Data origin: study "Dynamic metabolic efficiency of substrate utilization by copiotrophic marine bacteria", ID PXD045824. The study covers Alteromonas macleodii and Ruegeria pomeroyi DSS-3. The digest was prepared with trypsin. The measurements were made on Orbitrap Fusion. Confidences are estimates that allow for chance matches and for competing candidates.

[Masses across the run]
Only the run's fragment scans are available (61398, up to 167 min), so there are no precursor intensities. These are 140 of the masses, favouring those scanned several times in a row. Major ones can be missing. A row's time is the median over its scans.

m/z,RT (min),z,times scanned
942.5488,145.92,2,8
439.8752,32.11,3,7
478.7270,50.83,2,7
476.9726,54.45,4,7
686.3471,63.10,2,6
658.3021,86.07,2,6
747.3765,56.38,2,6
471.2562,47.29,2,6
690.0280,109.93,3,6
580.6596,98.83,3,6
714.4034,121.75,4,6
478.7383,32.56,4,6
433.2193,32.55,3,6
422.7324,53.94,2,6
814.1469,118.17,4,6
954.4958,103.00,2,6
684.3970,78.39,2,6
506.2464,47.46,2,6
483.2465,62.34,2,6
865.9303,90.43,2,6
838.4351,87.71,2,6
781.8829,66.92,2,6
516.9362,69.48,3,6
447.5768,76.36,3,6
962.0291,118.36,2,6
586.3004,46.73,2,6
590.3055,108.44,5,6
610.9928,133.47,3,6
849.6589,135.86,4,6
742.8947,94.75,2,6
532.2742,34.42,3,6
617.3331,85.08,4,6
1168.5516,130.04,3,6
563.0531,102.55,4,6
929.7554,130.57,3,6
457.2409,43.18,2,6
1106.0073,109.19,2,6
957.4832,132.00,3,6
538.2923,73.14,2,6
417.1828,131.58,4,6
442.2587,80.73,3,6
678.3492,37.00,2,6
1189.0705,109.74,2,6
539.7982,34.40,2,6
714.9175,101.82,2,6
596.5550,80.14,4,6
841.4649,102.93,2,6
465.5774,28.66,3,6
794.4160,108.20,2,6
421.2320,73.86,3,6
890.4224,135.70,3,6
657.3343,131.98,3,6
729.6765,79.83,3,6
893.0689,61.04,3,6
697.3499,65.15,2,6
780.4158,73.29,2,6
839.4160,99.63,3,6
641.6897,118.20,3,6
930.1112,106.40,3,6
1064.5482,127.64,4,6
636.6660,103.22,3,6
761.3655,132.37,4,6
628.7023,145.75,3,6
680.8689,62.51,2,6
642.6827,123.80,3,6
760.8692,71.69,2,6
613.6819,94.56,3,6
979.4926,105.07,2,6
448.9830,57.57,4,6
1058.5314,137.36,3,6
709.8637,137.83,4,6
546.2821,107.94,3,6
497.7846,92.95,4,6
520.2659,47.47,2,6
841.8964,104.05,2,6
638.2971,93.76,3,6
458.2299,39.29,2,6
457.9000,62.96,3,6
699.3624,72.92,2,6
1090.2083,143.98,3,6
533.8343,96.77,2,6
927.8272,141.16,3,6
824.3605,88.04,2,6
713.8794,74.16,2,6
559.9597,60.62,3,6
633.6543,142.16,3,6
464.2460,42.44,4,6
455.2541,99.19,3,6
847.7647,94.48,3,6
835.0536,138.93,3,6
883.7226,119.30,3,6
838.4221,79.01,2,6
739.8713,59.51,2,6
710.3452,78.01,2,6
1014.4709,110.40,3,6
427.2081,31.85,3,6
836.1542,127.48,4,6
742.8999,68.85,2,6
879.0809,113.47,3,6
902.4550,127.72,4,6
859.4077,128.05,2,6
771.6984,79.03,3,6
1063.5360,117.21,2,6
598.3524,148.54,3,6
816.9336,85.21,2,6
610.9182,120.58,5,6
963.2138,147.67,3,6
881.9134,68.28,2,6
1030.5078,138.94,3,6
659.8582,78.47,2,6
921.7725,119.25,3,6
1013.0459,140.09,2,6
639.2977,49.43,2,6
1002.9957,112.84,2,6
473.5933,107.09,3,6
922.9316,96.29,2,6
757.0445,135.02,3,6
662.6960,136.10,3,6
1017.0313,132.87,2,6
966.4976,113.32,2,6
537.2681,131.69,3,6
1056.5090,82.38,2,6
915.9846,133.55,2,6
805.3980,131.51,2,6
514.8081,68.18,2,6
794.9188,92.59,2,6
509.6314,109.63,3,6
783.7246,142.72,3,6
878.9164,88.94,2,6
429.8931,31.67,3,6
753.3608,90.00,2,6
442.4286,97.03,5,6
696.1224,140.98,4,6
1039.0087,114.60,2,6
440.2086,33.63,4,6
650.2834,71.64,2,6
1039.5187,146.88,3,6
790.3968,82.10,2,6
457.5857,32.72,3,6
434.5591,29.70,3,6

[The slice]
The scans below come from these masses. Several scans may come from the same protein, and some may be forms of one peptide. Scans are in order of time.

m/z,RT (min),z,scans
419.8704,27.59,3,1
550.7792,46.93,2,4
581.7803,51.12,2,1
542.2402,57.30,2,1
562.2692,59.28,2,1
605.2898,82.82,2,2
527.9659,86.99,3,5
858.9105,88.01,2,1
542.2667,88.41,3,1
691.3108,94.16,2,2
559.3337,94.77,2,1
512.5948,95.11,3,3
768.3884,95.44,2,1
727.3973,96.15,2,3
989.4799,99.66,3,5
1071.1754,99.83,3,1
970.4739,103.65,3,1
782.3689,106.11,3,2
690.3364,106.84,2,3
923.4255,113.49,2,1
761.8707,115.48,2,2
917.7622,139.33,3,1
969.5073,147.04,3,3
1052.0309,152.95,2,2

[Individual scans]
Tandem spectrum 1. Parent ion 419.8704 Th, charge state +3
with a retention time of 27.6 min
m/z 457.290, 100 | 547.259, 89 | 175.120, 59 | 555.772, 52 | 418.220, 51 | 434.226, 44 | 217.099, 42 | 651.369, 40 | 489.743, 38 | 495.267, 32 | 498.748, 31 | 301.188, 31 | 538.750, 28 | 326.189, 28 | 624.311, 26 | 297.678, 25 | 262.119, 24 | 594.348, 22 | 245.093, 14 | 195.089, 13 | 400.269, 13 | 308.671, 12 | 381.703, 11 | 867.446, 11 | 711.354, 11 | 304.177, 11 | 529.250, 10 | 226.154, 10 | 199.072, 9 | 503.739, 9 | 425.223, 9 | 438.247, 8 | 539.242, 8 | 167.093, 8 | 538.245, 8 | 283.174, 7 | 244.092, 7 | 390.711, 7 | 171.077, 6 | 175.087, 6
Peak assignments:
175.120  y1 +R
400.269  y3 +PK
457.290  y4 +G
594.348  y5 +H
297.678  y5 2+
651.369  y6 +G
326.189  y6 2+
390.711  y7 2+ +E
867.446  y8 +S
434.226  y8 2+
498.748  y9 2+ +E
555.772  y10 2+ +N
262.119  b2 +FN
381.703  y7-H2O 2+
425.223  y8-H2O 2+
489.743  y9-H2O 2+
547.259  y10-NH3 2+
245.093  b2-NH3
167.093  int. GH-CO
195.089  int. GH
226.154  int. PK
244.092  int. NE
Potential peptides:
1. FNESEGHGPKR	0.99
Source protein: Sulfotransferase family protein (SPO3318, Q5LN94)

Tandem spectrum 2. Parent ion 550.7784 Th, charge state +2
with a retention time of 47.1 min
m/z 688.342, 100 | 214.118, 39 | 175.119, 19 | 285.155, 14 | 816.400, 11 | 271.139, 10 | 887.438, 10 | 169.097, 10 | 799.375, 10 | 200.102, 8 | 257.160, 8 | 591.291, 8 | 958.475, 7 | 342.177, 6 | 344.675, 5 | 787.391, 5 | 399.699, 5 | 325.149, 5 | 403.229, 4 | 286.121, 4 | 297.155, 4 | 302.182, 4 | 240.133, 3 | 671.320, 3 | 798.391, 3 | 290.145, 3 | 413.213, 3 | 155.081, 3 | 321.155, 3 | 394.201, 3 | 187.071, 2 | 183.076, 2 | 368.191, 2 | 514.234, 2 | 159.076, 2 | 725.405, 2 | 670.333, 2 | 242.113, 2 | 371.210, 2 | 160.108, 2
Peak assignments:
175.119  y1 +R
290.145  y2 +D
403.229  y3 +I
591.291  y5 +GM
688.342  y6 +P
344.675  y6 2+
816.400  y7 +Q
887.438  y8 +A
958.475  y9 +A
214.118  b3 +AAA
285.155  b4 +A
413.213  b5 +Q
670.333  y6-H2O
671.320  y6-NH3
798.391  y7-H2O
799.375  y7-NH3
399.699  y7-H2O 2+
257.160  a4
155.081  int. PG
200.102  int. AQ
271.139  int. AAQ
286.121  int. PGM
297.155  int. AQP
342.177  int. AAAQ
368.191  int. AAQP
514.234  int. PGMID
Potential peptides:
1. AAAAQPGMIDR	0.99
Source protein: Heme A synthase (ctaA, Q5LRS1)

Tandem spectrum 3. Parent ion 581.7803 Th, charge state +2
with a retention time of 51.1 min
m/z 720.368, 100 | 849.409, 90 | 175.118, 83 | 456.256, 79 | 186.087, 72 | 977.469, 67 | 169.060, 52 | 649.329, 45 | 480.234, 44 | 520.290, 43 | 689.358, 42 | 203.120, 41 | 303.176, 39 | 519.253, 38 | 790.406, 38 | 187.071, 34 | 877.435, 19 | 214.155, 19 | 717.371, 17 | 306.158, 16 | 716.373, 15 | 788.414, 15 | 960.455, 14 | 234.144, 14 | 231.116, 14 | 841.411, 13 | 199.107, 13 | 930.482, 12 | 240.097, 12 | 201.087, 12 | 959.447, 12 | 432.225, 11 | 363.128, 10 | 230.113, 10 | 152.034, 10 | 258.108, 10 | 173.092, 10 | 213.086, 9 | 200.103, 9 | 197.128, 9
Peak assignments:
175.118  y1 +R
306.158  y2 +M
520.290  y4 +TI
649.329  y5 +E
720.368  y6 +A
849.409  y7 +E
977.469  y8 +Q
186.087  b2 +GQ
480.234  y8-H2O 2+
169.060  b2-NH3
173.092  int. EA-CO
201.087  int. EA
230.113  int. QE-CO
240.097  int. QE-H2O
258.108  int. QE
Potential peptides:
1. GQQEAETIMR	0.99
Source protein: TRAP dicarboxylate transporter, DctP subunit, putative (SPO2545, Q5LQE5)
Further peaks fit a co-eluting peptide: EGVSTGISAADR (2+, m/z 581.79): b2 187.071, y5 519.253, y7 689.358, y8 790.406, y9 877.435

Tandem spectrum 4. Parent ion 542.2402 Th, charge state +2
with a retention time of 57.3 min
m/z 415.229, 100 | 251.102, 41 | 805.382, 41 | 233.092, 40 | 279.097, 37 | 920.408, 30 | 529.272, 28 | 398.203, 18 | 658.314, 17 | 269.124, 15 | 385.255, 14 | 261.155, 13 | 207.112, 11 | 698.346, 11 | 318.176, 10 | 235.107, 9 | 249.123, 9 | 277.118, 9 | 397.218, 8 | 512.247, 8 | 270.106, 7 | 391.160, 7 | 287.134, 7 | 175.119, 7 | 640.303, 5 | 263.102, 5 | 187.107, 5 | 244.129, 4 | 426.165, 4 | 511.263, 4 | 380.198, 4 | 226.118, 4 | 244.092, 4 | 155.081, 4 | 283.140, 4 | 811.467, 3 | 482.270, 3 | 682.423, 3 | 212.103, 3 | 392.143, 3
Peak assignments:
261.155  y2 +NK
318.176  y3 +G
415.229  y4 +P
529.272  y5 +N
658.314  y6 +E
805.382  y7 +F
920.408  y8 +D
279.097  b2 +YD
426.165  b3 +F
244.129  y2-NH3
397.218  y4-H2O
398.203  y4-NH3
512.247  y5-NH3
640.303  y6-H2O
251.102  a2
155.081  int. PG
212.103  int. NP
235.107  int. DF-CO
244.092  int. EN
249.123  int. FE-CO
263.102  int. DF
269.124  int. NPG
277.118  int. FE
391.160  int. FEN
392.143  int. DFE
Potential peptides:
1. YDFENPGNK	0.99
Source protein: Sulfotransferase family protein (SPO3318, Q5LN94)

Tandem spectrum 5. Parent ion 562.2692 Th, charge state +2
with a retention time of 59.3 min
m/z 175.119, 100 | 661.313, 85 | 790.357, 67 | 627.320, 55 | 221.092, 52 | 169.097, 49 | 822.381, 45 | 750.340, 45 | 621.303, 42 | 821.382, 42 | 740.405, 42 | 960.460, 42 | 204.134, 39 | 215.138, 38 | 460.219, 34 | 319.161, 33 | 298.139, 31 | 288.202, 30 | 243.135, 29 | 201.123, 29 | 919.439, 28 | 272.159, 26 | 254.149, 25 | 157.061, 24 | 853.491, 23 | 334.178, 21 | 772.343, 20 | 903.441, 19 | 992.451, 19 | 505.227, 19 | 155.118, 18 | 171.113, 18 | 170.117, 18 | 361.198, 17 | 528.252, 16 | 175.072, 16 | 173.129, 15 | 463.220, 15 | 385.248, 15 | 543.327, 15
Peak assignments:
204.134  y2 +GK
319.161  y3 +D
505.227  y5 +GE
661.313  y7 +VG
790.357  y8 +E
903.441  y9 +I
960.460  y10 +G
221.092  b2 +YG
334.178  b3 +I
463.220  b4 +E
772.343  y8-H2O
Potential peptides:
1. YGIEVGGEDGK	0.99
Source protein: Sulfotransferase family protein (SPO3318, Q5LN94)

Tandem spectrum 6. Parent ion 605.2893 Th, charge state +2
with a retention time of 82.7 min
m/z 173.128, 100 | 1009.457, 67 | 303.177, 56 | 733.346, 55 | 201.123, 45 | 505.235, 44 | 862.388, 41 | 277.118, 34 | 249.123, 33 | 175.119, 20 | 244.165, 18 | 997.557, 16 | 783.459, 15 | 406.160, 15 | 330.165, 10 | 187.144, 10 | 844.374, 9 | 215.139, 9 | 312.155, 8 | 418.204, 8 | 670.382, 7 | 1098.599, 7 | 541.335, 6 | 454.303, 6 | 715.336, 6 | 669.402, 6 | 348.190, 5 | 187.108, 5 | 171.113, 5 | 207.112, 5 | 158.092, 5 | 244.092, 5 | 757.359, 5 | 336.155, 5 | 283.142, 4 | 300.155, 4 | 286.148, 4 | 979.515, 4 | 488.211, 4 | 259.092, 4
Peak assignments:
175.119  y1 +R
303.177  y3 +GA
418.204  y4 +D
505.235  y5 +S
733.346  y7 +EV
862.388  y8 +E
1009.457  y9 +F
201.123  b2 +SI
348.190  b3 +F
158.092  y1-NH3
286.148  y3-NH3
488.211  y5-NH3
715.336  y7-H2O
844.374  y8-H2O
173.128  a2
187.108  int. VS
244.092  int. DGA
249.123  int. FE-CO
259.092  int. EE
277.118  int. FE
406.160  int. FEE
Potential peptides:
1. SIFEEVSDGAR	0.99
Source protein: Heme A synthase (ctaA, Q5LRS1)

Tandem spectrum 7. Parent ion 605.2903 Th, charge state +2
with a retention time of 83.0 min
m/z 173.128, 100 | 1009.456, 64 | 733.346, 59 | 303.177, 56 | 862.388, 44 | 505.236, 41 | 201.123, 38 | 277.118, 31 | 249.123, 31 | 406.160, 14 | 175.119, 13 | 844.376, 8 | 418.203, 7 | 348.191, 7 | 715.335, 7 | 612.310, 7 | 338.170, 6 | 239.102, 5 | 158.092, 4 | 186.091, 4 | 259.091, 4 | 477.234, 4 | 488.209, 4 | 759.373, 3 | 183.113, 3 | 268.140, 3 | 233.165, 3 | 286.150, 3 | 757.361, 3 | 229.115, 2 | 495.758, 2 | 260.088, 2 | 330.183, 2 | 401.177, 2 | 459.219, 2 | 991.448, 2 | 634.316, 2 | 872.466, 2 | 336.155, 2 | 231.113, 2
Same precursor as scan 6 and at about the same time. The peaks in common include that scan's b3, y1, y3, y4, y5, y7, y8 and y9.
Peak assignments:
175.119  y1 +R
303.177  y3 +GA
418.203  y4 +D
505.236  y5 +S
733.346  y7 +EV
862.388  y8 +E
1009.456  y9 +F
201.123  b2 +SI
348.191  b3 +F
477.234  b4 +E
158.092  y1-NH3
286.150  y3-NH3
401.177  y4-NH3
488.209  y5-NH3
715.335  y7-H2O
844.376  y8-H2O
991.448  y9-H2O
183.113  b2-H2O
330.183  b3-H2O
459.219  b4-H2O
173.128  a2
249.123  int. FE-CO
259.091  int. EE
260.088  int. SDG
277.118  int. FE
406.160  int. FEE
Potential peptides:
1. SIFEEVSDGAR	0.99
Source protein: Heme A synthase (ctaA, Q5LRS1)

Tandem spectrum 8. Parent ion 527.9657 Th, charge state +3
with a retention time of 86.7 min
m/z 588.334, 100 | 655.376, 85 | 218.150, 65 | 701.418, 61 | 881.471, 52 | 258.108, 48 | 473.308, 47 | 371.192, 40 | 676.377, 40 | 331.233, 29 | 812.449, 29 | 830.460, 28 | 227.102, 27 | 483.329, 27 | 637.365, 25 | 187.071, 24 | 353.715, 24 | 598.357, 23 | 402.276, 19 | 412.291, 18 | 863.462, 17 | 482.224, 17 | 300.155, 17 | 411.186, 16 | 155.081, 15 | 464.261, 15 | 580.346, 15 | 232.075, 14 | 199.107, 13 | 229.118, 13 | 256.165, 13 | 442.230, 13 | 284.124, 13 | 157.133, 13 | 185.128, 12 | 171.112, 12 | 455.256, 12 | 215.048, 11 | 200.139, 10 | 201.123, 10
Peak assignments:
218.150  y2 +AK
331.233  y3 +I
473.308  y5 +AA
588.334  y6 +D
701.418  y7 +L
830.460  y8 +E
464.261  y9 2+ +P
412.291  b4
483.329  b5 +A
598.357  b6 +D
655.376  b7 +G
881.471  b9 +PE
200.139  y2-H2O
201.123  y2-NH3
812.449  y8-H2O
455.256  y9-H2O 2+
580.346  b6-H2O
637.365  b7-H2O
863.462  b9-H2O
155.081  int. GP
157.133  int. LA-CO
171.112  int. LG
185.128  int. LA
187.071  int. AD
199.107  int. PE-CO
227.102  int. PE
229.118  int. LD
256.165  int. AAI
258.108  int. DAA
284.124  int. GPE
300.155  int. LAD
371.192  int. LDAA
Potential peptides:
1. KLGLADGPELDAAIAK	0.99
Source protein: DUF2853 family protein (SPO3859, Q5LLR2)

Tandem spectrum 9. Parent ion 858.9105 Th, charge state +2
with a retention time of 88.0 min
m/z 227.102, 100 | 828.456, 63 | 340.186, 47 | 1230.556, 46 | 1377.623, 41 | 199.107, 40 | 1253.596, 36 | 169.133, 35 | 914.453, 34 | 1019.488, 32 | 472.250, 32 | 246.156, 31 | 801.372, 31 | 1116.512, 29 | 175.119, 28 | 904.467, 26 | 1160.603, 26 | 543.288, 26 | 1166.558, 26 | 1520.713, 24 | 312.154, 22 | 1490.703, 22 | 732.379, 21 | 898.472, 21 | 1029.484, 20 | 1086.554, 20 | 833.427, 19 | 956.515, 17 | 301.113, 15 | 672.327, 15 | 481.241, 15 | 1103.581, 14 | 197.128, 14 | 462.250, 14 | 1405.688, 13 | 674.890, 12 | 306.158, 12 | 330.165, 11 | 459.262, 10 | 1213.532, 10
Peak assignments:
175.119  y1 +R
246.156  y2 +A
472.250  y4 +PE
543.288  y5 +A
672.327  y6 +E
801.372  y7 +E
914.453  y8 +I
1029.484  y9 +D
1116.512  y10 +S
1230.556  y11 +N
1377.623  y12 +F
1490.703  y13 +L
227.102  b2 +PE
340.186  b3 +L
1213.532  y11-NH3
199.107  a2
Potential peptides:
1. PELFNSDIEEAPEAR	0.99
Source protein: Uncharacterized protein (SPOA0410, Q5LKH1)
Further peaks fit a co-eluting peptide: GGADYSFDATGNVGVMR (2+, m/z 858.88): b4 301.113, y2 306.158, y4 462.250, y7 732.379, y8 833.427, y9 904.467, y10 1019.488, y11 1166.558, y12 1253.596

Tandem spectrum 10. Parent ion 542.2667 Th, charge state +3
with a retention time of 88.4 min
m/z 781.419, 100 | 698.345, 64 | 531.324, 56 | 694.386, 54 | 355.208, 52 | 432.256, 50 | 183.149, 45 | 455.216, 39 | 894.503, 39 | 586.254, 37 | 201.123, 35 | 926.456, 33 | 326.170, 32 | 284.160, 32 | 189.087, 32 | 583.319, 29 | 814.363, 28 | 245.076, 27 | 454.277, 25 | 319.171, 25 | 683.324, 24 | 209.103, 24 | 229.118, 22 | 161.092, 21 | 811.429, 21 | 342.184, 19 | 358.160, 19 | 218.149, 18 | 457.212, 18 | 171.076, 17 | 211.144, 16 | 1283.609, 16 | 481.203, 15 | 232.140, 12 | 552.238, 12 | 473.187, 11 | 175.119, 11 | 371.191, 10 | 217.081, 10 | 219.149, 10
Peak assignments:
218.149  y2 +AK
355.208  y3 +H
454.277  y4 +V
583.319  y5 +E
698.345  y6 +D
811.429  y7 +L
926.456  y8 +D
1283.609  y11 +DEI
342.184  b3 +MPI
457.212  b4 +D
586.254  b5 +E
814.363  b7 +ID
201.123  y2-NH3
455.216  y8-NH3 2+
326.170  int. PID
358.160  int. IDE
473.187  int. DEID
481.203  int. DEVH
683.324  int. PIDEID
Potential peptides:
1. MPIDEIDLDEVHAK	0.98
Source protein: Sulfotransferase family protein (SPO3318, Q5LN94)

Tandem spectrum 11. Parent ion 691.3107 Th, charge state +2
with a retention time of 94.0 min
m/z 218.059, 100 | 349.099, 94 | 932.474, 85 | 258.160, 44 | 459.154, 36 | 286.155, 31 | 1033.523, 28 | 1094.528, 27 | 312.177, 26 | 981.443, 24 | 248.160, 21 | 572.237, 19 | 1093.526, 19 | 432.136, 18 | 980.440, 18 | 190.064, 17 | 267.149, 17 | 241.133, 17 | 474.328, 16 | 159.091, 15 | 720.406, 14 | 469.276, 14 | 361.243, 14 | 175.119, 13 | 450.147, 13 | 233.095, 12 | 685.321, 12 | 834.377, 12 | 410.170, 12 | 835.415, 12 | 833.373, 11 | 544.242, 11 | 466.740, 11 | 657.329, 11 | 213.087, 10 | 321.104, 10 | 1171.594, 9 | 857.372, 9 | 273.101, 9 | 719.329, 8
Peak assignments:
248.160  y2 +TK
361.243  y3 +L
474.328  y4 +L
835.415  y7 +DMD
932.474  y8 +P
466.740  y8 2+
1033.523  y9 +T
218.059  b2 +C[+57.0215]G
349.099  b3 +M
450.147  b4 +T
432.136  b4-H2O
190.064  a2
321.104  a3
213.087  int. PD
233.095  int. MT
459.154  int. PDMD
572.237  int. PDMDL
685.321  int. PDMDLL
Potential peptides:
1. C[+57.0215]GMTPDMDLLTK	0.99
Source protein: DUF2853 family protein (SPO3859, Q5LLR2)
Further peaks fit a co-eluting peptide: WVIFNGEAEASR (2+, m/z 689.84): y1 175.119, b2 286.155, y7 719.329, y8 833.373, y9 980.440, y10 1093.526

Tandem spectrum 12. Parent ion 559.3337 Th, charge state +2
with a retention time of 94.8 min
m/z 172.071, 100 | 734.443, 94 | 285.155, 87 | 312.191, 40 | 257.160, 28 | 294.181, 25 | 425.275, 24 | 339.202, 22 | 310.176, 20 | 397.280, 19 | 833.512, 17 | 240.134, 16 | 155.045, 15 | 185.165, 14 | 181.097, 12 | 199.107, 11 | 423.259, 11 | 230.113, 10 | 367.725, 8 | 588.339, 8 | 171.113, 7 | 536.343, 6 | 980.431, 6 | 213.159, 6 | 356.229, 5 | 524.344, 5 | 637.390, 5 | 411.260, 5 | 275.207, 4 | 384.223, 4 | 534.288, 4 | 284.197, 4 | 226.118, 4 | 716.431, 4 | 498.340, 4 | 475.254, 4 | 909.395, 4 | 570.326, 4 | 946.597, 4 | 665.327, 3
Peak assignments:
310.176  y2 +YK
423.259  y3 +I
536.343  y4 +L
637.390  y5 +T
734.443  y6 +P
367.725  y6 2+
833.512  y7 +V
946.597  y8 +L
172.071  b2 +GN
285.155  b3 +L
384.223  b4 +V
716.431  y6-H2O
155.045  b2-NH3
257.160  a3
356.229  a4
171.113  int. PT-CO
181.097  int. PT-H2O
185.165  int. LV-CO
199.107  int. PT
213.159  int. LV
294.181  int. PTL-H2O
312.191  int. PTL
411.260  int. LVPT
425.275  int. PTLI
588.339  int. PTLIY
Potential peptides:
1. GNLVPTLIYK	0.99
Source protein: Sulfotransferase family protein (SPO3318, Q5LN94)
Further peaks fit a co-eluting peptide: TQLVAALAEDMGSDKK (3+, m/z 559.62): b2 230.113, y2 275.207, y5 534.288, y6 665.327, y8 909.395, y9 980.431

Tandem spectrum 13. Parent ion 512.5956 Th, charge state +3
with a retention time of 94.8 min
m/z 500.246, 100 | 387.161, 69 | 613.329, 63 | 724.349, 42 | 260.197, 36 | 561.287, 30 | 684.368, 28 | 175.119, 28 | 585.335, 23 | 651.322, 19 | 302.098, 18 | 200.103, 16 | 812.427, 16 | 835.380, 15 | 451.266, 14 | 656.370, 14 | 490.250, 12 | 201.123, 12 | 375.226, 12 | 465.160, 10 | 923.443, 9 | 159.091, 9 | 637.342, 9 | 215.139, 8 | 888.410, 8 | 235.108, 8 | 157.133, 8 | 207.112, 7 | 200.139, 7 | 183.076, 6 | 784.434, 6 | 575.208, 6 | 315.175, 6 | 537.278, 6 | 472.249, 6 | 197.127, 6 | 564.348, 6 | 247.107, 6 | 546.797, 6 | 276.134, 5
Peak assignments:
260.197  y2 +LK
375.226  y3 +D
490.250  y4 +D
561.287  y5 +A
724.349  y6 +Y
923.443  y8 +AQ
387.161  b3 +RDD
500.246  b4 +L
613.329  b5 +I
684.368  b6 +A
812.427  b7 +Q
835.380  y7-NH3
472.249  a4
585.335  a5
656.370  a6
784.434  a7
200.103  int. AQ
207.112  int. YA-CO
235.108  int. YA
302.098  int. ADD
465.160  int. YADD
Potential peptides:
1. RDDLIAQYADDLK	0.99
Source protein: DUF2853 family protein (SPO3859, Q5LLR2)

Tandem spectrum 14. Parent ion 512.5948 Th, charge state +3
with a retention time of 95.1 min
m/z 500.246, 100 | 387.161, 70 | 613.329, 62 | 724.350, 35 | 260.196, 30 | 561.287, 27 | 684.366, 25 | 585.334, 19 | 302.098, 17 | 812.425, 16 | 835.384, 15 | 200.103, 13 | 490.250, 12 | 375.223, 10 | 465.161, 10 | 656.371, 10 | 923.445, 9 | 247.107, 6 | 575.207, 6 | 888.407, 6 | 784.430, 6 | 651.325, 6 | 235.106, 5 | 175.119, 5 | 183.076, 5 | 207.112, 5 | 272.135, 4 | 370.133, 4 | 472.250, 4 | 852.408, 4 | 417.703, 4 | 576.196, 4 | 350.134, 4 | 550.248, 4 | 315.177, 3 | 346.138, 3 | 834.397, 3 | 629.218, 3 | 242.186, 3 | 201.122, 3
The same precursor as scan 13 and at about the same time. Shared peaks include that scan's b6, b7, y2, y3, y4, y5, y6 and y8.
Peak assignments:
260.196  y2 +LK
375.223  y3 +D
490.250  y4 +D
561.287  y5 +A
724.350  y6 +Y
852.408  y7 +Q
923.445  y8 +A
272.135  b2 +RD
387.161  b3 +D
500.246  b4 +L
613.329  b5 +I
684.366  b6 +A
812.425  b7 +Q
242.186  y2-H2O
834.397  y7-H2O
835.384  y7-NH3
417.703  y7-H2O 2+
370.133  b3-NH3
472.250  a4
585.334  a5
656.371  a6
784.430  a7
200.103  int. AQ
207.112  int. YA-CO
235.106  int. YA
302.098  int. ADD
350.134  int. YAD
465.161  int. YADD
Potential peptides:
1. RDDLIAQYADDLK	0.99
Source protein: DUF2853 family protein (SPO3859, Q5LLR2)

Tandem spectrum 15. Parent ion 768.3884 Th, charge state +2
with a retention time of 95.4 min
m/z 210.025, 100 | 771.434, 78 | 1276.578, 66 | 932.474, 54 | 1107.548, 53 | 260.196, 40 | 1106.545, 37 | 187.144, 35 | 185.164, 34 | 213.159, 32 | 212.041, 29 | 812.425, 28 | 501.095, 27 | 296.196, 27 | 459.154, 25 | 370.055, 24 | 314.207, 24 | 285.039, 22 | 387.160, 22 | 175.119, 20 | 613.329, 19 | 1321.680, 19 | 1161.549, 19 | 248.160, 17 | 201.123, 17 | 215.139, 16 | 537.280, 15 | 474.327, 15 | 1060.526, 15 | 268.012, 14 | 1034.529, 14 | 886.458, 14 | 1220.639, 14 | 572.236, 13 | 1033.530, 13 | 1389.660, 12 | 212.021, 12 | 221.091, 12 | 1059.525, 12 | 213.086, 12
Same neutral mass as scan 14, in a different charge state and at about the same time. Shared peaks include scan 14's b3, b5, b7 and y2.
Peak assignments:
260.196  y2 +LK
387.160  b3 +RDD
613.329  b5 +LI
812.425  b7 +AQ
1161.549  b10 +YAD
1276.578  b11 +D
1389.660  b12 +L
Potential peptides:
1. RDDLIAQYADDLK	0.99
Source protein: DUF2853 family protein (SPO3859, Q5LLR2)

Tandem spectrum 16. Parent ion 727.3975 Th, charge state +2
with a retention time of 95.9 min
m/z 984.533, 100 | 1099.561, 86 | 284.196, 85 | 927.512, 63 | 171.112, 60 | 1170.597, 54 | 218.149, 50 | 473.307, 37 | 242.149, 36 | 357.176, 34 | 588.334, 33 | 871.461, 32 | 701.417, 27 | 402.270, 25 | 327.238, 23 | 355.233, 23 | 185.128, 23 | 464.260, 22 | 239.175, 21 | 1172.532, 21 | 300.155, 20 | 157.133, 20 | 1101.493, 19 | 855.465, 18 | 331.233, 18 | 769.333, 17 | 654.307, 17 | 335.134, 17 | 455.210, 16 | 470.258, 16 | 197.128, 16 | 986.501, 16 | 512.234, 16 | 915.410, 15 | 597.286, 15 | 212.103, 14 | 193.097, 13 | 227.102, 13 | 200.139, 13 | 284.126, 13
Against scan 8, this peptide measures about 128.09 Da lighter. Recurring here: that scan's y2, y3, y5, y6, y7 and y9 2+. Shifted by that mass: scan 8's b4 to 284.196 (b3 here), b5 to 355.233 (b4 here), b6 to 470.258 (b5 here).
Peak assignments:
218.149  y2 +AK
331.233  y3 +I
402.270  y4 +A
473.307  y5 +A
588.334  y6 +D
701.417  y7 +L
927.512  y9 +PE
464.260  y9 2+
984.533  y10 +G
1099.561  y11 +D
1170.597  y12 +A
171.112  b2 +LG
284.196  b3 +L
355.233  b4 +A
470.258  b5 +D
200.139  y2-H2O
327.238  a4
157.133  int. LA-CO
185.128  int. LA
227.102  int. PE
242.149  int. GLA
284.126  int. GPE
300.155  int. LAD
357.176  int. GLAD
455.210  int. PELD
597.286  int. PELDAA
Potential peptides:
1. LGLADGPELDAAIAK	0.99
Source protein: DUF2853 family protein (SPO3859, Q5LLR2)

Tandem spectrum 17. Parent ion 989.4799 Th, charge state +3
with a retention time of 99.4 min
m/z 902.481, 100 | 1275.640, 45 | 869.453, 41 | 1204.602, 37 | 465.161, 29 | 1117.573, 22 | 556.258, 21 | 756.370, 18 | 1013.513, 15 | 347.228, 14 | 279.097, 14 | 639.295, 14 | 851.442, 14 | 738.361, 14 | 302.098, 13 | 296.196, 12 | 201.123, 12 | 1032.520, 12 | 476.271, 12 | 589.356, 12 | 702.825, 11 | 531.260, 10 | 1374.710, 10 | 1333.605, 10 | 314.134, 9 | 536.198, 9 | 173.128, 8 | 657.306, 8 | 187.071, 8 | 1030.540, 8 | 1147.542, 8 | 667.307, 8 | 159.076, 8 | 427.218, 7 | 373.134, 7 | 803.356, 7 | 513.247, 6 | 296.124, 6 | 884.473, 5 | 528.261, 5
Peak assignments:
347.228  y3 +TVK
476.271  y4 +E
589.356  y5 +L
902.481  y8 +PSE
1030.540  y9 +Q
1117.573  y10 +S
1204.602  y11 +S
1275.640  y12 +A
1374.710  y13 +V
201.123  b2 +VT
531.260  b5 +IGC[+57.0215]
756.370  b8 +GPA
869.453  b9 +I
1032.520  b10 +Y
1147.542  b11 +D
1333.605  b13 +AD
884.473  y8-H2O
1013.513  y9-NH3
296.196  b3-H2O
513.247  b5-H2O
738.361  b8-H2O
851.442  b9-H2O
173.128  a2
159.076  int. AS
187.071  int. DA
279.097  int. YD
296.124  int. PSE-H2O
302.098  int. DAD
314.134  int. PSE
373.134  int. DADA
427.218  int. PSEL
465.161  int. YDAD
556.258  int. PSELE
657.306  int. PSELET
Potential peptides:
1. VTIGC[+57.0215]GPAIYDADASTVASSQPSELETVK	0.99
Source protein: DUF2853 family protein (SPO3859, Q5LLR2)

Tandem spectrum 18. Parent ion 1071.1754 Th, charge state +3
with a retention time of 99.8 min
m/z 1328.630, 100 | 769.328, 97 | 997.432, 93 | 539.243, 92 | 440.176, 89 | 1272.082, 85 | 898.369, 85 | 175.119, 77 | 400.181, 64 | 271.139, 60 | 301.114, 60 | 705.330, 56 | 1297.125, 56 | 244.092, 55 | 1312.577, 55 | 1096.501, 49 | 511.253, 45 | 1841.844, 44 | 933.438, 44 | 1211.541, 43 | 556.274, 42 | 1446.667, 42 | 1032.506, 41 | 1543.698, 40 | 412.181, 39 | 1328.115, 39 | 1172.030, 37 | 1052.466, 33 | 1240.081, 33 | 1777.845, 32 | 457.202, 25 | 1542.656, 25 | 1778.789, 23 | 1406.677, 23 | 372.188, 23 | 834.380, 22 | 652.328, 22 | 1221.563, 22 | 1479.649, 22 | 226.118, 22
Peak assignments: -
Potential peptides: unassigned

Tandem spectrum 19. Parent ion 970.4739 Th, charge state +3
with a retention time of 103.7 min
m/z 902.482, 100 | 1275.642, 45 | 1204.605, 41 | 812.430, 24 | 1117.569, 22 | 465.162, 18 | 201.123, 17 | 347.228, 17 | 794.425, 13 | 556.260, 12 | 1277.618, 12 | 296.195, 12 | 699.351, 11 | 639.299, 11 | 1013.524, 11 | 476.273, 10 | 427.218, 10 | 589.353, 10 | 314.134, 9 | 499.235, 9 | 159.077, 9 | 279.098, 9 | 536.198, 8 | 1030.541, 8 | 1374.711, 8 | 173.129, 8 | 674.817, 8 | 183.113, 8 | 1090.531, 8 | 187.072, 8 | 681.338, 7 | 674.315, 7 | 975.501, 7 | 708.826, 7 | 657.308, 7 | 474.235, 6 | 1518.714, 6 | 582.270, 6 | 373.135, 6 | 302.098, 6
Relative to scan 17, this peptide measures about 57.02 Da lighter. Shared peaks include scan 17's y4, y5, y8, y9, y10, y11, y12 and y13. Shifted by that mass: scan 17's b5 to 474.235, b8 to 699.351, b9 to 812.430, b10 to 975.501, b11 to 1090.531.
Peak assignments:
347.228  y3 +TVK
476.273  y4 +E
589.353  y5 +L
902.482  y8 +PSE
1030.541  y9 +Q
1117.569  y10 +S
1204.605  y11 +S
1275.642  y12 +A
1374.711  y13 +V
201.123  b2 +VT
474.235  b5 +IGC
699.351  b8 +GPA
812.430  b9 +I
975.501  b10 +Y
1090.531  b11 +D
1013.524  y9-NH3
183.113  b2-H2O
296.195  b3-H2O
681.338  b8-H2O
794.425  b9-H2O
173.129  a2
159.077  int. AS
187.072  int. DA
279.098  int. YD
302.098  int. DAD
314.134  int. PSE
373.135  int. DADA
427.218  int. PSEL
465.162  int. YDAD
556.260  int. PSELE
657.308  int. PSELET
Potential peptides:
1. VTIGCGPAIYDADASTVASSQPSELETVK	0.99
Source protein: DUF2853 family protein (SPO3859, Q5LLR2)

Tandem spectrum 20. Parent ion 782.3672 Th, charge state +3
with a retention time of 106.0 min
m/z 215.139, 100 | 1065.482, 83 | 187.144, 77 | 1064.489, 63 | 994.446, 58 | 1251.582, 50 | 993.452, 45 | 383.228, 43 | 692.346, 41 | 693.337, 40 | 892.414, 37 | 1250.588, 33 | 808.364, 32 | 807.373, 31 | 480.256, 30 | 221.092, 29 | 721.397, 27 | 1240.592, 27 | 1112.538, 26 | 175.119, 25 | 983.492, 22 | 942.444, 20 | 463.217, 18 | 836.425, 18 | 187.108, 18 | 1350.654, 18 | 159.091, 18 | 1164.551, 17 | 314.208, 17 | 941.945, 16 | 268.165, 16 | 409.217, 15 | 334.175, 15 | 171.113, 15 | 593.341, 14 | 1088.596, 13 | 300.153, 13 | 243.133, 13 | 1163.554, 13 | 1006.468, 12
Relative to scan 5, the neutral mass is about 1221.56 Da heavier. Shared peaks include that scan's b2, b3 and b4.
Peak assignments:
175.119  y1 +R
409.217  y3 +SF
480.256  y4 +A
593.341  y5 +I
721.397  y6 +Q
836.425  y7 +D
983.492  y8 +F
1112.538  y9 +E
1240.592  y10 +Q
892.414  y16 2+
941.945  y17 2+ +V
1006.468  y18 2+ +E
221.092  b2 +YG
334.175  b3 +I
463.217  b4 +E
300.153  int. GIE
942.444  y17 2+ M+1
Potential peptides:
1. YGIEVGGEDGKQEFDQIASFR	0.90
Source protein: Sulfotransferase family protein (SPO3318, Q5LN94)

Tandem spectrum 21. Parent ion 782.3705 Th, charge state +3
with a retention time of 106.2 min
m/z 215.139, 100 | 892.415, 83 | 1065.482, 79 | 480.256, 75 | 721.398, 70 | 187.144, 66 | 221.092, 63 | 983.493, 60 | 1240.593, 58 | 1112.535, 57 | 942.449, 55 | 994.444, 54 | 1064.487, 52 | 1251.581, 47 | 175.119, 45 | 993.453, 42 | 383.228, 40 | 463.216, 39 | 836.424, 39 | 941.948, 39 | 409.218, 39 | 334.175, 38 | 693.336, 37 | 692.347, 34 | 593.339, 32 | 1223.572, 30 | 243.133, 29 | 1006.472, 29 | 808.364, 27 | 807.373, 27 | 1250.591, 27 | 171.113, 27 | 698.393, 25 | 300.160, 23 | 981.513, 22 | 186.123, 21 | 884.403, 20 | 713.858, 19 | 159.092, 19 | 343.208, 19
Same precursor as scan 20 and at about the same time. Recurring here: that scan's y6, y7, y8, y9, y10, y16 2+, y17 2+ and y18 2+.
Peak assignments:
175.119  y1 +R
409.218  y3 +SF
480.256  y4 +A
593.339  y5 +I
721.398  y6 +Q
836.424  y7 +D
983.493  y8 +F
1112.535  y9 +E
1240.593  y10 +Q
892.415  y16 2+
941.948  y17 2+ +V
1006.472  y18 2+ +E
221.092  b2 +YG
334.175  b3 +I
463.216  b4 +E
1223.572  y10-NH3
171.113  int. GI
186.123  int. GK
215.139  int. IE-CO
243.133  int. IE
942.449  y17 2+ M+1
Potential peptides:
1. YGIEVGGEDGKQEFDQIASFR	0.99
Source protein: Sulfotransferase family protein (SPO3318, Q5LN94)

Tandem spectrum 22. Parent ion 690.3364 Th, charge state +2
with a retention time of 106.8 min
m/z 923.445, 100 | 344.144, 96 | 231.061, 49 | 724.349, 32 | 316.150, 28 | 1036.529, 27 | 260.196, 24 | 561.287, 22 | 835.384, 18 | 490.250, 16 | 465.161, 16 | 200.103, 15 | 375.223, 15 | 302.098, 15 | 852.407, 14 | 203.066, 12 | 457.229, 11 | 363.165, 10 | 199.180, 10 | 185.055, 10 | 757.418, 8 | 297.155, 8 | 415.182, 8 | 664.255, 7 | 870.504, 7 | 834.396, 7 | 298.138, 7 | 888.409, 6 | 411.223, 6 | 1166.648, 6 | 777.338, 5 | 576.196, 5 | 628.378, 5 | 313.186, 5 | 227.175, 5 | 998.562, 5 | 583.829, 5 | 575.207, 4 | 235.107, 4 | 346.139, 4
Compared with scan 15, the neutral mass is about 156.10 Da lighter. The peaks in common include that scan's y2. Moved by the same mass: that scan's b3 to 231.061 (b2 here), b5 to 457.229 (b4 here).
Peak assignments:
260.196  y2 +LK
375.223  y3 +D
490.250  y4 +D
561.287  y5 +A
724.349  y6 +Y
852.407  y7 +Q
923.445  y8 +A
1036.529  y9 +I
231.061  b2 +DD
344.144  b3 +L
457.229  b4 +I
834.396  y7-H2O
835.384  y7-NH3
203.066  a2
316.150  a3
199.180  int. LI-CO
200.103  int. AQ
227.175  int. LI
235.107  int. YA
302.098  int. ADD
313.186  int. IAQ
363.165  int. AQY
415.182  int. ADDL
465.161  int. YADD
Potential peptides:
1. DDLIAQYADDLK	0.99
Source protein: DUF2853 family protein (SPO3859, Q5LLR2)
Further peaks fit a co-eluting peptide: LTPAQLEAAITPR (2+, m/z 690.89): y6 628.378, y7 757.418, y8 870.504, y9 998.562, y11 1166.648

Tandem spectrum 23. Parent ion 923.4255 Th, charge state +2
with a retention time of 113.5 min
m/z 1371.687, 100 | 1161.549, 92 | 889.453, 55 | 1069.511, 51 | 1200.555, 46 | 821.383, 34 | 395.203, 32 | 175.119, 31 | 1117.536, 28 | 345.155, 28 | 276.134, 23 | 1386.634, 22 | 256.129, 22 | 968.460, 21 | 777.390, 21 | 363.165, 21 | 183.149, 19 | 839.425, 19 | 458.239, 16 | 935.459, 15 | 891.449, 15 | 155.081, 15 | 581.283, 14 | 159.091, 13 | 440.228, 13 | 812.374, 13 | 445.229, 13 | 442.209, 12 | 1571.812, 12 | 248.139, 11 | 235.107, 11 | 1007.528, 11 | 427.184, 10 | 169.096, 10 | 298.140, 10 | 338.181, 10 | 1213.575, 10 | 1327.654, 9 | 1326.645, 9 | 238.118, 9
Peak assignments:
175.119  y1 +R
338.181  y2 +Y
839.425  y7
968.460  y8 +E
1069.511  y9 +T
1200.555  y10 +M
1386.634  y11 +W
821.383  y14 2+ +PGT
812.374  y14-H2O 2+
442.209  b5-H2O
238.118  int. PGT-H2O
256.129  int. PGT
345.155  int. GTW
159.091  W immonium
Potential peptides:
1. GFPGTWMTESESVVYR	0.99
Source protein: Sulfotransferase family protein (SPO3318, Q5LN94)
Further peaks fit a co-eluting peptide: QFSLPIPEGTPGLDYGR (2+, m/z 923.97): b2 276.134, b3 363.165, y3 395.203, y7 777.390, y9 935.459, y11 1161.549, y13 1371.687, y15 1571.812

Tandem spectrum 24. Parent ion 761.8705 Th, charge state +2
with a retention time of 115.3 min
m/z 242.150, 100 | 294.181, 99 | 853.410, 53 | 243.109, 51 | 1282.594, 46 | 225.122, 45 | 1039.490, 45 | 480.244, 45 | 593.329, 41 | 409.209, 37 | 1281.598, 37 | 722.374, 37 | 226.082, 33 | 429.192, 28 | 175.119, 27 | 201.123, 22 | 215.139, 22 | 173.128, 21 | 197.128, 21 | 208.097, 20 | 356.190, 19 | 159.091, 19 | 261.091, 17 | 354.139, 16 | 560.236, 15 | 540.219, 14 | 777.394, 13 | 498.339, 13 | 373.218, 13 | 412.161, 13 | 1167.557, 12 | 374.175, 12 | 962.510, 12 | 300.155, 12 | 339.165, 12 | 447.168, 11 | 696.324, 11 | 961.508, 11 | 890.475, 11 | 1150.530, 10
Peak assignments:
294.181  y2 +FK
409.209  y3 +D
480.244  y4 +A
593.329  y5 +L
722.374  y6 +E
853.410  y7 +M
1039.490  y8 +W
1167.557  y9 +Q
1281.598  y10 +N
242.150  b2 +LQ
356.190  b3 +N
1150.530  y9-NH3
696.324  y11-H2O 2+
225.122  b2-NH3
339.165  b3-NH3
243.109  int. QN
261.091  int. ME
300.155  int. LAD
374.175  int. MEL
447.168  int. WME
159.091  W immonium
1282.594  y10 M+1
Potential peptides:
1. LQNQWMELADFK	0.99
Source protein: Heme A synthase (ctaA, Q5LRS1)

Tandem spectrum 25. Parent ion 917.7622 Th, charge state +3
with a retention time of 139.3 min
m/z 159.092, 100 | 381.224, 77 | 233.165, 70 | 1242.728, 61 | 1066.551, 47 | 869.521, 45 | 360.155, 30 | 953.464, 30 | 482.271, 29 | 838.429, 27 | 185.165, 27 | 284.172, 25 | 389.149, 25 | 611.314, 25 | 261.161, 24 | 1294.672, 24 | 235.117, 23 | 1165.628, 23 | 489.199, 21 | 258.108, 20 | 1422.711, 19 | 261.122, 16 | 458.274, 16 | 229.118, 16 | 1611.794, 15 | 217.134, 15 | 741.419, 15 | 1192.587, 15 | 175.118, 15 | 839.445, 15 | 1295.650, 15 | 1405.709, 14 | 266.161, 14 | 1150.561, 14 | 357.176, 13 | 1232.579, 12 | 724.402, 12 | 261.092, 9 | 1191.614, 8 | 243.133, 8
Peak assignments:
284.172  y2 +HK
381.224  y3 +P
482.271  y4 +T
611.314  y5 +E
724.402  y6 +I
838.429  y7 +N
953.464  y8 +D
1066.551  y9 +L
1165.628  y10 +V
1294.672  y11 +E
1422.711  y12 +Q
261.161  b2 +IF
266.161  y2-H2O
1405.709  y12-NH3
233.165  a2
229.118  int. EV
235.117  int. PH
243.133  int. IE
258.108  int. QE
357.176  int. QEV
389.149  int. MQE
159.092  W immonium
Potential peptides:
1. IFWTESFNDGMQEVLDNIETPHK with an M+1 precursor	0.85
2. IFWTEAFNDGM[+15.9949]QEVLDNIETPHK with an M+1 precursor	0.05
3. IFWTESFN[+0.9840]DGMQEVLDNIETPHK	0.05
Source protein: Sulfotransferase family protein (SPO3318, Q5LN94)

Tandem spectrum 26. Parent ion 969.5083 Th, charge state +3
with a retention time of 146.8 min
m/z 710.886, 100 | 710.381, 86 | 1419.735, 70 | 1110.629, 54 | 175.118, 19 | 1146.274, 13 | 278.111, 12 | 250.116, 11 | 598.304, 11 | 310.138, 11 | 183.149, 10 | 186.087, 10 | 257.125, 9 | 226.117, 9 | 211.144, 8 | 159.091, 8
Peak assignments:
175.118  y1 +R
1110.629  y9
1419.735  y12 +PPD
710.381  y12 2+
278.111  b2 +NY
250.116  a2
183.149  int. PL-CO
186.087  int. GQ
211.144  int. PL
257.125  int. AGQ
310.138  int. PPD
159.091  W immonium
710.886  y12 2+ M+1
Potential peptides:
1. NYVDWPLMAGQVIPPDPLELSPLWR	0.60
Source protein: Heme A synthase (ctaA, Q5LRS1), if the peptide is right

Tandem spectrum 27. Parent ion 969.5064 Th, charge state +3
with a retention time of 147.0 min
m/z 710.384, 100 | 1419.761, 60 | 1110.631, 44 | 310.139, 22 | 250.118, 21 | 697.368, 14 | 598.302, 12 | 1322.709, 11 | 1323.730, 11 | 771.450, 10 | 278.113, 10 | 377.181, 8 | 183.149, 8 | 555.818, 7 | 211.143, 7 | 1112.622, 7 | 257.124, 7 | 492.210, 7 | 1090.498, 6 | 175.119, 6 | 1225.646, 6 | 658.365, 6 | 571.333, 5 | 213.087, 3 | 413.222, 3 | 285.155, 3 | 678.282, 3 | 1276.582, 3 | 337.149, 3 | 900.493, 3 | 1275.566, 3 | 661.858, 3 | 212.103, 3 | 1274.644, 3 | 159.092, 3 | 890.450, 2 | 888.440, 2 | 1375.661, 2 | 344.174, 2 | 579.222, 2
Peak assignments:
175.119  y1 +R
571.333  y4 +PLW
658.365  y5 +S
771.450  y6 +L
900.493  y7 +E
1110.631  y9 +PL
555.818  y9 2+
1225.646  y10 +D
1322.709  y11 +P
661.858  y11 2+
1419.761  y12 +P
710.384  y12 2+
278.113  b2 +NY
377.181  b3 +V
492.210  b4 +D
678.282  b5 +W
1090.498  b9
344.174  y2-NH3
250.118  a2
183.149  int. PL-CO
211.143  int. PL
213.087  int. PD
257.124  int. AGQ
285.155  int. GQV
310.139  int. PPD
413.222  int. PLMA
598.302  int. PLMAGQ
159.092  W immonium
Potential peptides:
1. NYVDWPLMAGQVIPPDPLELSPLWR	0.90
Source protein: Heme A synthase (ctaA, Q5LRS1)

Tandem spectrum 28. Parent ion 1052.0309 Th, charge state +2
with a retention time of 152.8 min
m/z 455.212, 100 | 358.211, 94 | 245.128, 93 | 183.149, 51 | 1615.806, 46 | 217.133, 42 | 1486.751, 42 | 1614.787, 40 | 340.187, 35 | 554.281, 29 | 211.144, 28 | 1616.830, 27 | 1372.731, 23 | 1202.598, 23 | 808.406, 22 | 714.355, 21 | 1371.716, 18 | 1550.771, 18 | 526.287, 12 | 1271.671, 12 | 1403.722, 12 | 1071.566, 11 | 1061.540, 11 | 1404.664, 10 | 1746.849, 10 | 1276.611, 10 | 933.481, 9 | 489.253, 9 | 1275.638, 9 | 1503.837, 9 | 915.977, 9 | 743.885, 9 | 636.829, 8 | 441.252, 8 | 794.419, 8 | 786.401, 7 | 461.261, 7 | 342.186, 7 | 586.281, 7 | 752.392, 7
Peak assignments: -
Potential peptides: unknown

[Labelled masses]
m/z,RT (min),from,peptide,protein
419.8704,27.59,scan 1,FNESEGHGPKR,Sulfotransferase family protein (Q5LN94)
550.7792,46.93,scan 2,AAAAQPGMIDR,ctaA
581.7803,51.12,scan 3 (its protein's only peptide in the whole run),GQQEAETIMR,"TRAP dicarboxylate transporter, DctP subunit, putative (Q5LQE5) (rests on one peptide)"
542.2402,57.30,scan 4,YDFENPGNK,Sulfotransferase family protein (Q5LN94)
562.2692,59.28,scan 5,YGIEVGGEDGK,Sulfotransferase family protein (Q5LN94)
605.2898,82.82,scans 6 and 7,SIFEEVSDGAR,ctaA
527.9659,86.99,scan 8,KLGLADGPELDAAIAK,DUF2853 family protein (Q5LLR2)
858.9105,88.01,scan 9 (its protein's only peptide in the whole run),PELFNSDIEEAPEAR,Uncharacterized protein (Q5LKH1) (rests on one peptide)
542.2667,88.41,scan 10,MPIDEIDLDEVHAK,Sulfotransferase family protein (Q5LN94)
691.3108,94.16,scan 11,C[+57.0215]GMTPDMDLLTK,DUF2853 family protein (Q5LLR2)
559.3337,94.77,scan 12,GNLVPTLIYK,Sulfotransferase family protein (Q5LN94)
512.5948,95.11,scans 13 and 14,RDDLIAQYADDLK,DUF2853 family protein (Q5LLR2)
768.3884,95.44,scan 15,RDDLIAQYADDLK,DUF2853 family protein (Q5LLR2)
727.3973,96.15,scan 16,LGLADGPELDAAIAK,DUF2853 family protein (Q5LLR2)
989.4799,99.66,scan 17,VTIGC[+57.0215]GPAIYDADASTVASSQPSELETVK,DUF2853 family protein (Q5LLR2)
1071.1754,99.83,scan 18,unknown,-
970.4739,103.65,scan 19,VTIGCGPAIYDADASTVASSQPSELETVK,DUF2853 family protein (Q5LLR2)
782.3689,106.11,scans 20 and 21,YGIEVGGEDGKQEFDQIASFR,Sulfotransferase family protein (Q5LN94)
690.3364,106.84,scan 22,DDLIAQYADDLK,DUF2853 family protein (Q5LLR2)
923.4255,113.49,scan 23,GFPGTWMTESESVVYR,Sulfotransferase family protein (Q5LN94)
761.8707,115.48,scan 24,LQNQWMELADFK,ctaA
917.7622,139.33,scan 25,IFWTESFNDGMQEVLDNIETPHK with an M+1 precursor,Sulfotransferase family protein (Q5LN94)
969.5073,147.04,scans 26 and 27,NYVDWPLMAGQVIPPDPLELSPLWR,ctaA
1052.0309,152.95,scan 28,unknown,-

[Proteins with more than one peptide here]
- Scans 1, 4, 5, 10, 12, 20, 21, 23 and 25: 8 peptides of Sulfotransferase family protein (SPO3318, Q5LN94). These scans cover residues 2-17, 105-135, 177-199, 208-218 and 247-269 of its 272 residues.
- Scans 2, 6, 7, 24 and 27: 4 peptides of Heme A synthase (ctaA, Q5LRS1). These scans cover residues 6-27, 99-110 and 255-279 of its 380 residues. Scan 26 may belong here too.
- Scans 8, 11, 13, 14, 15, 16, 17, 19 and 22: 6 peptides of DUF2853 family protein (SPO3859, Q5LLR2). These scans cover residues 4-16, 19-59 and 66-81 of its 113 residues.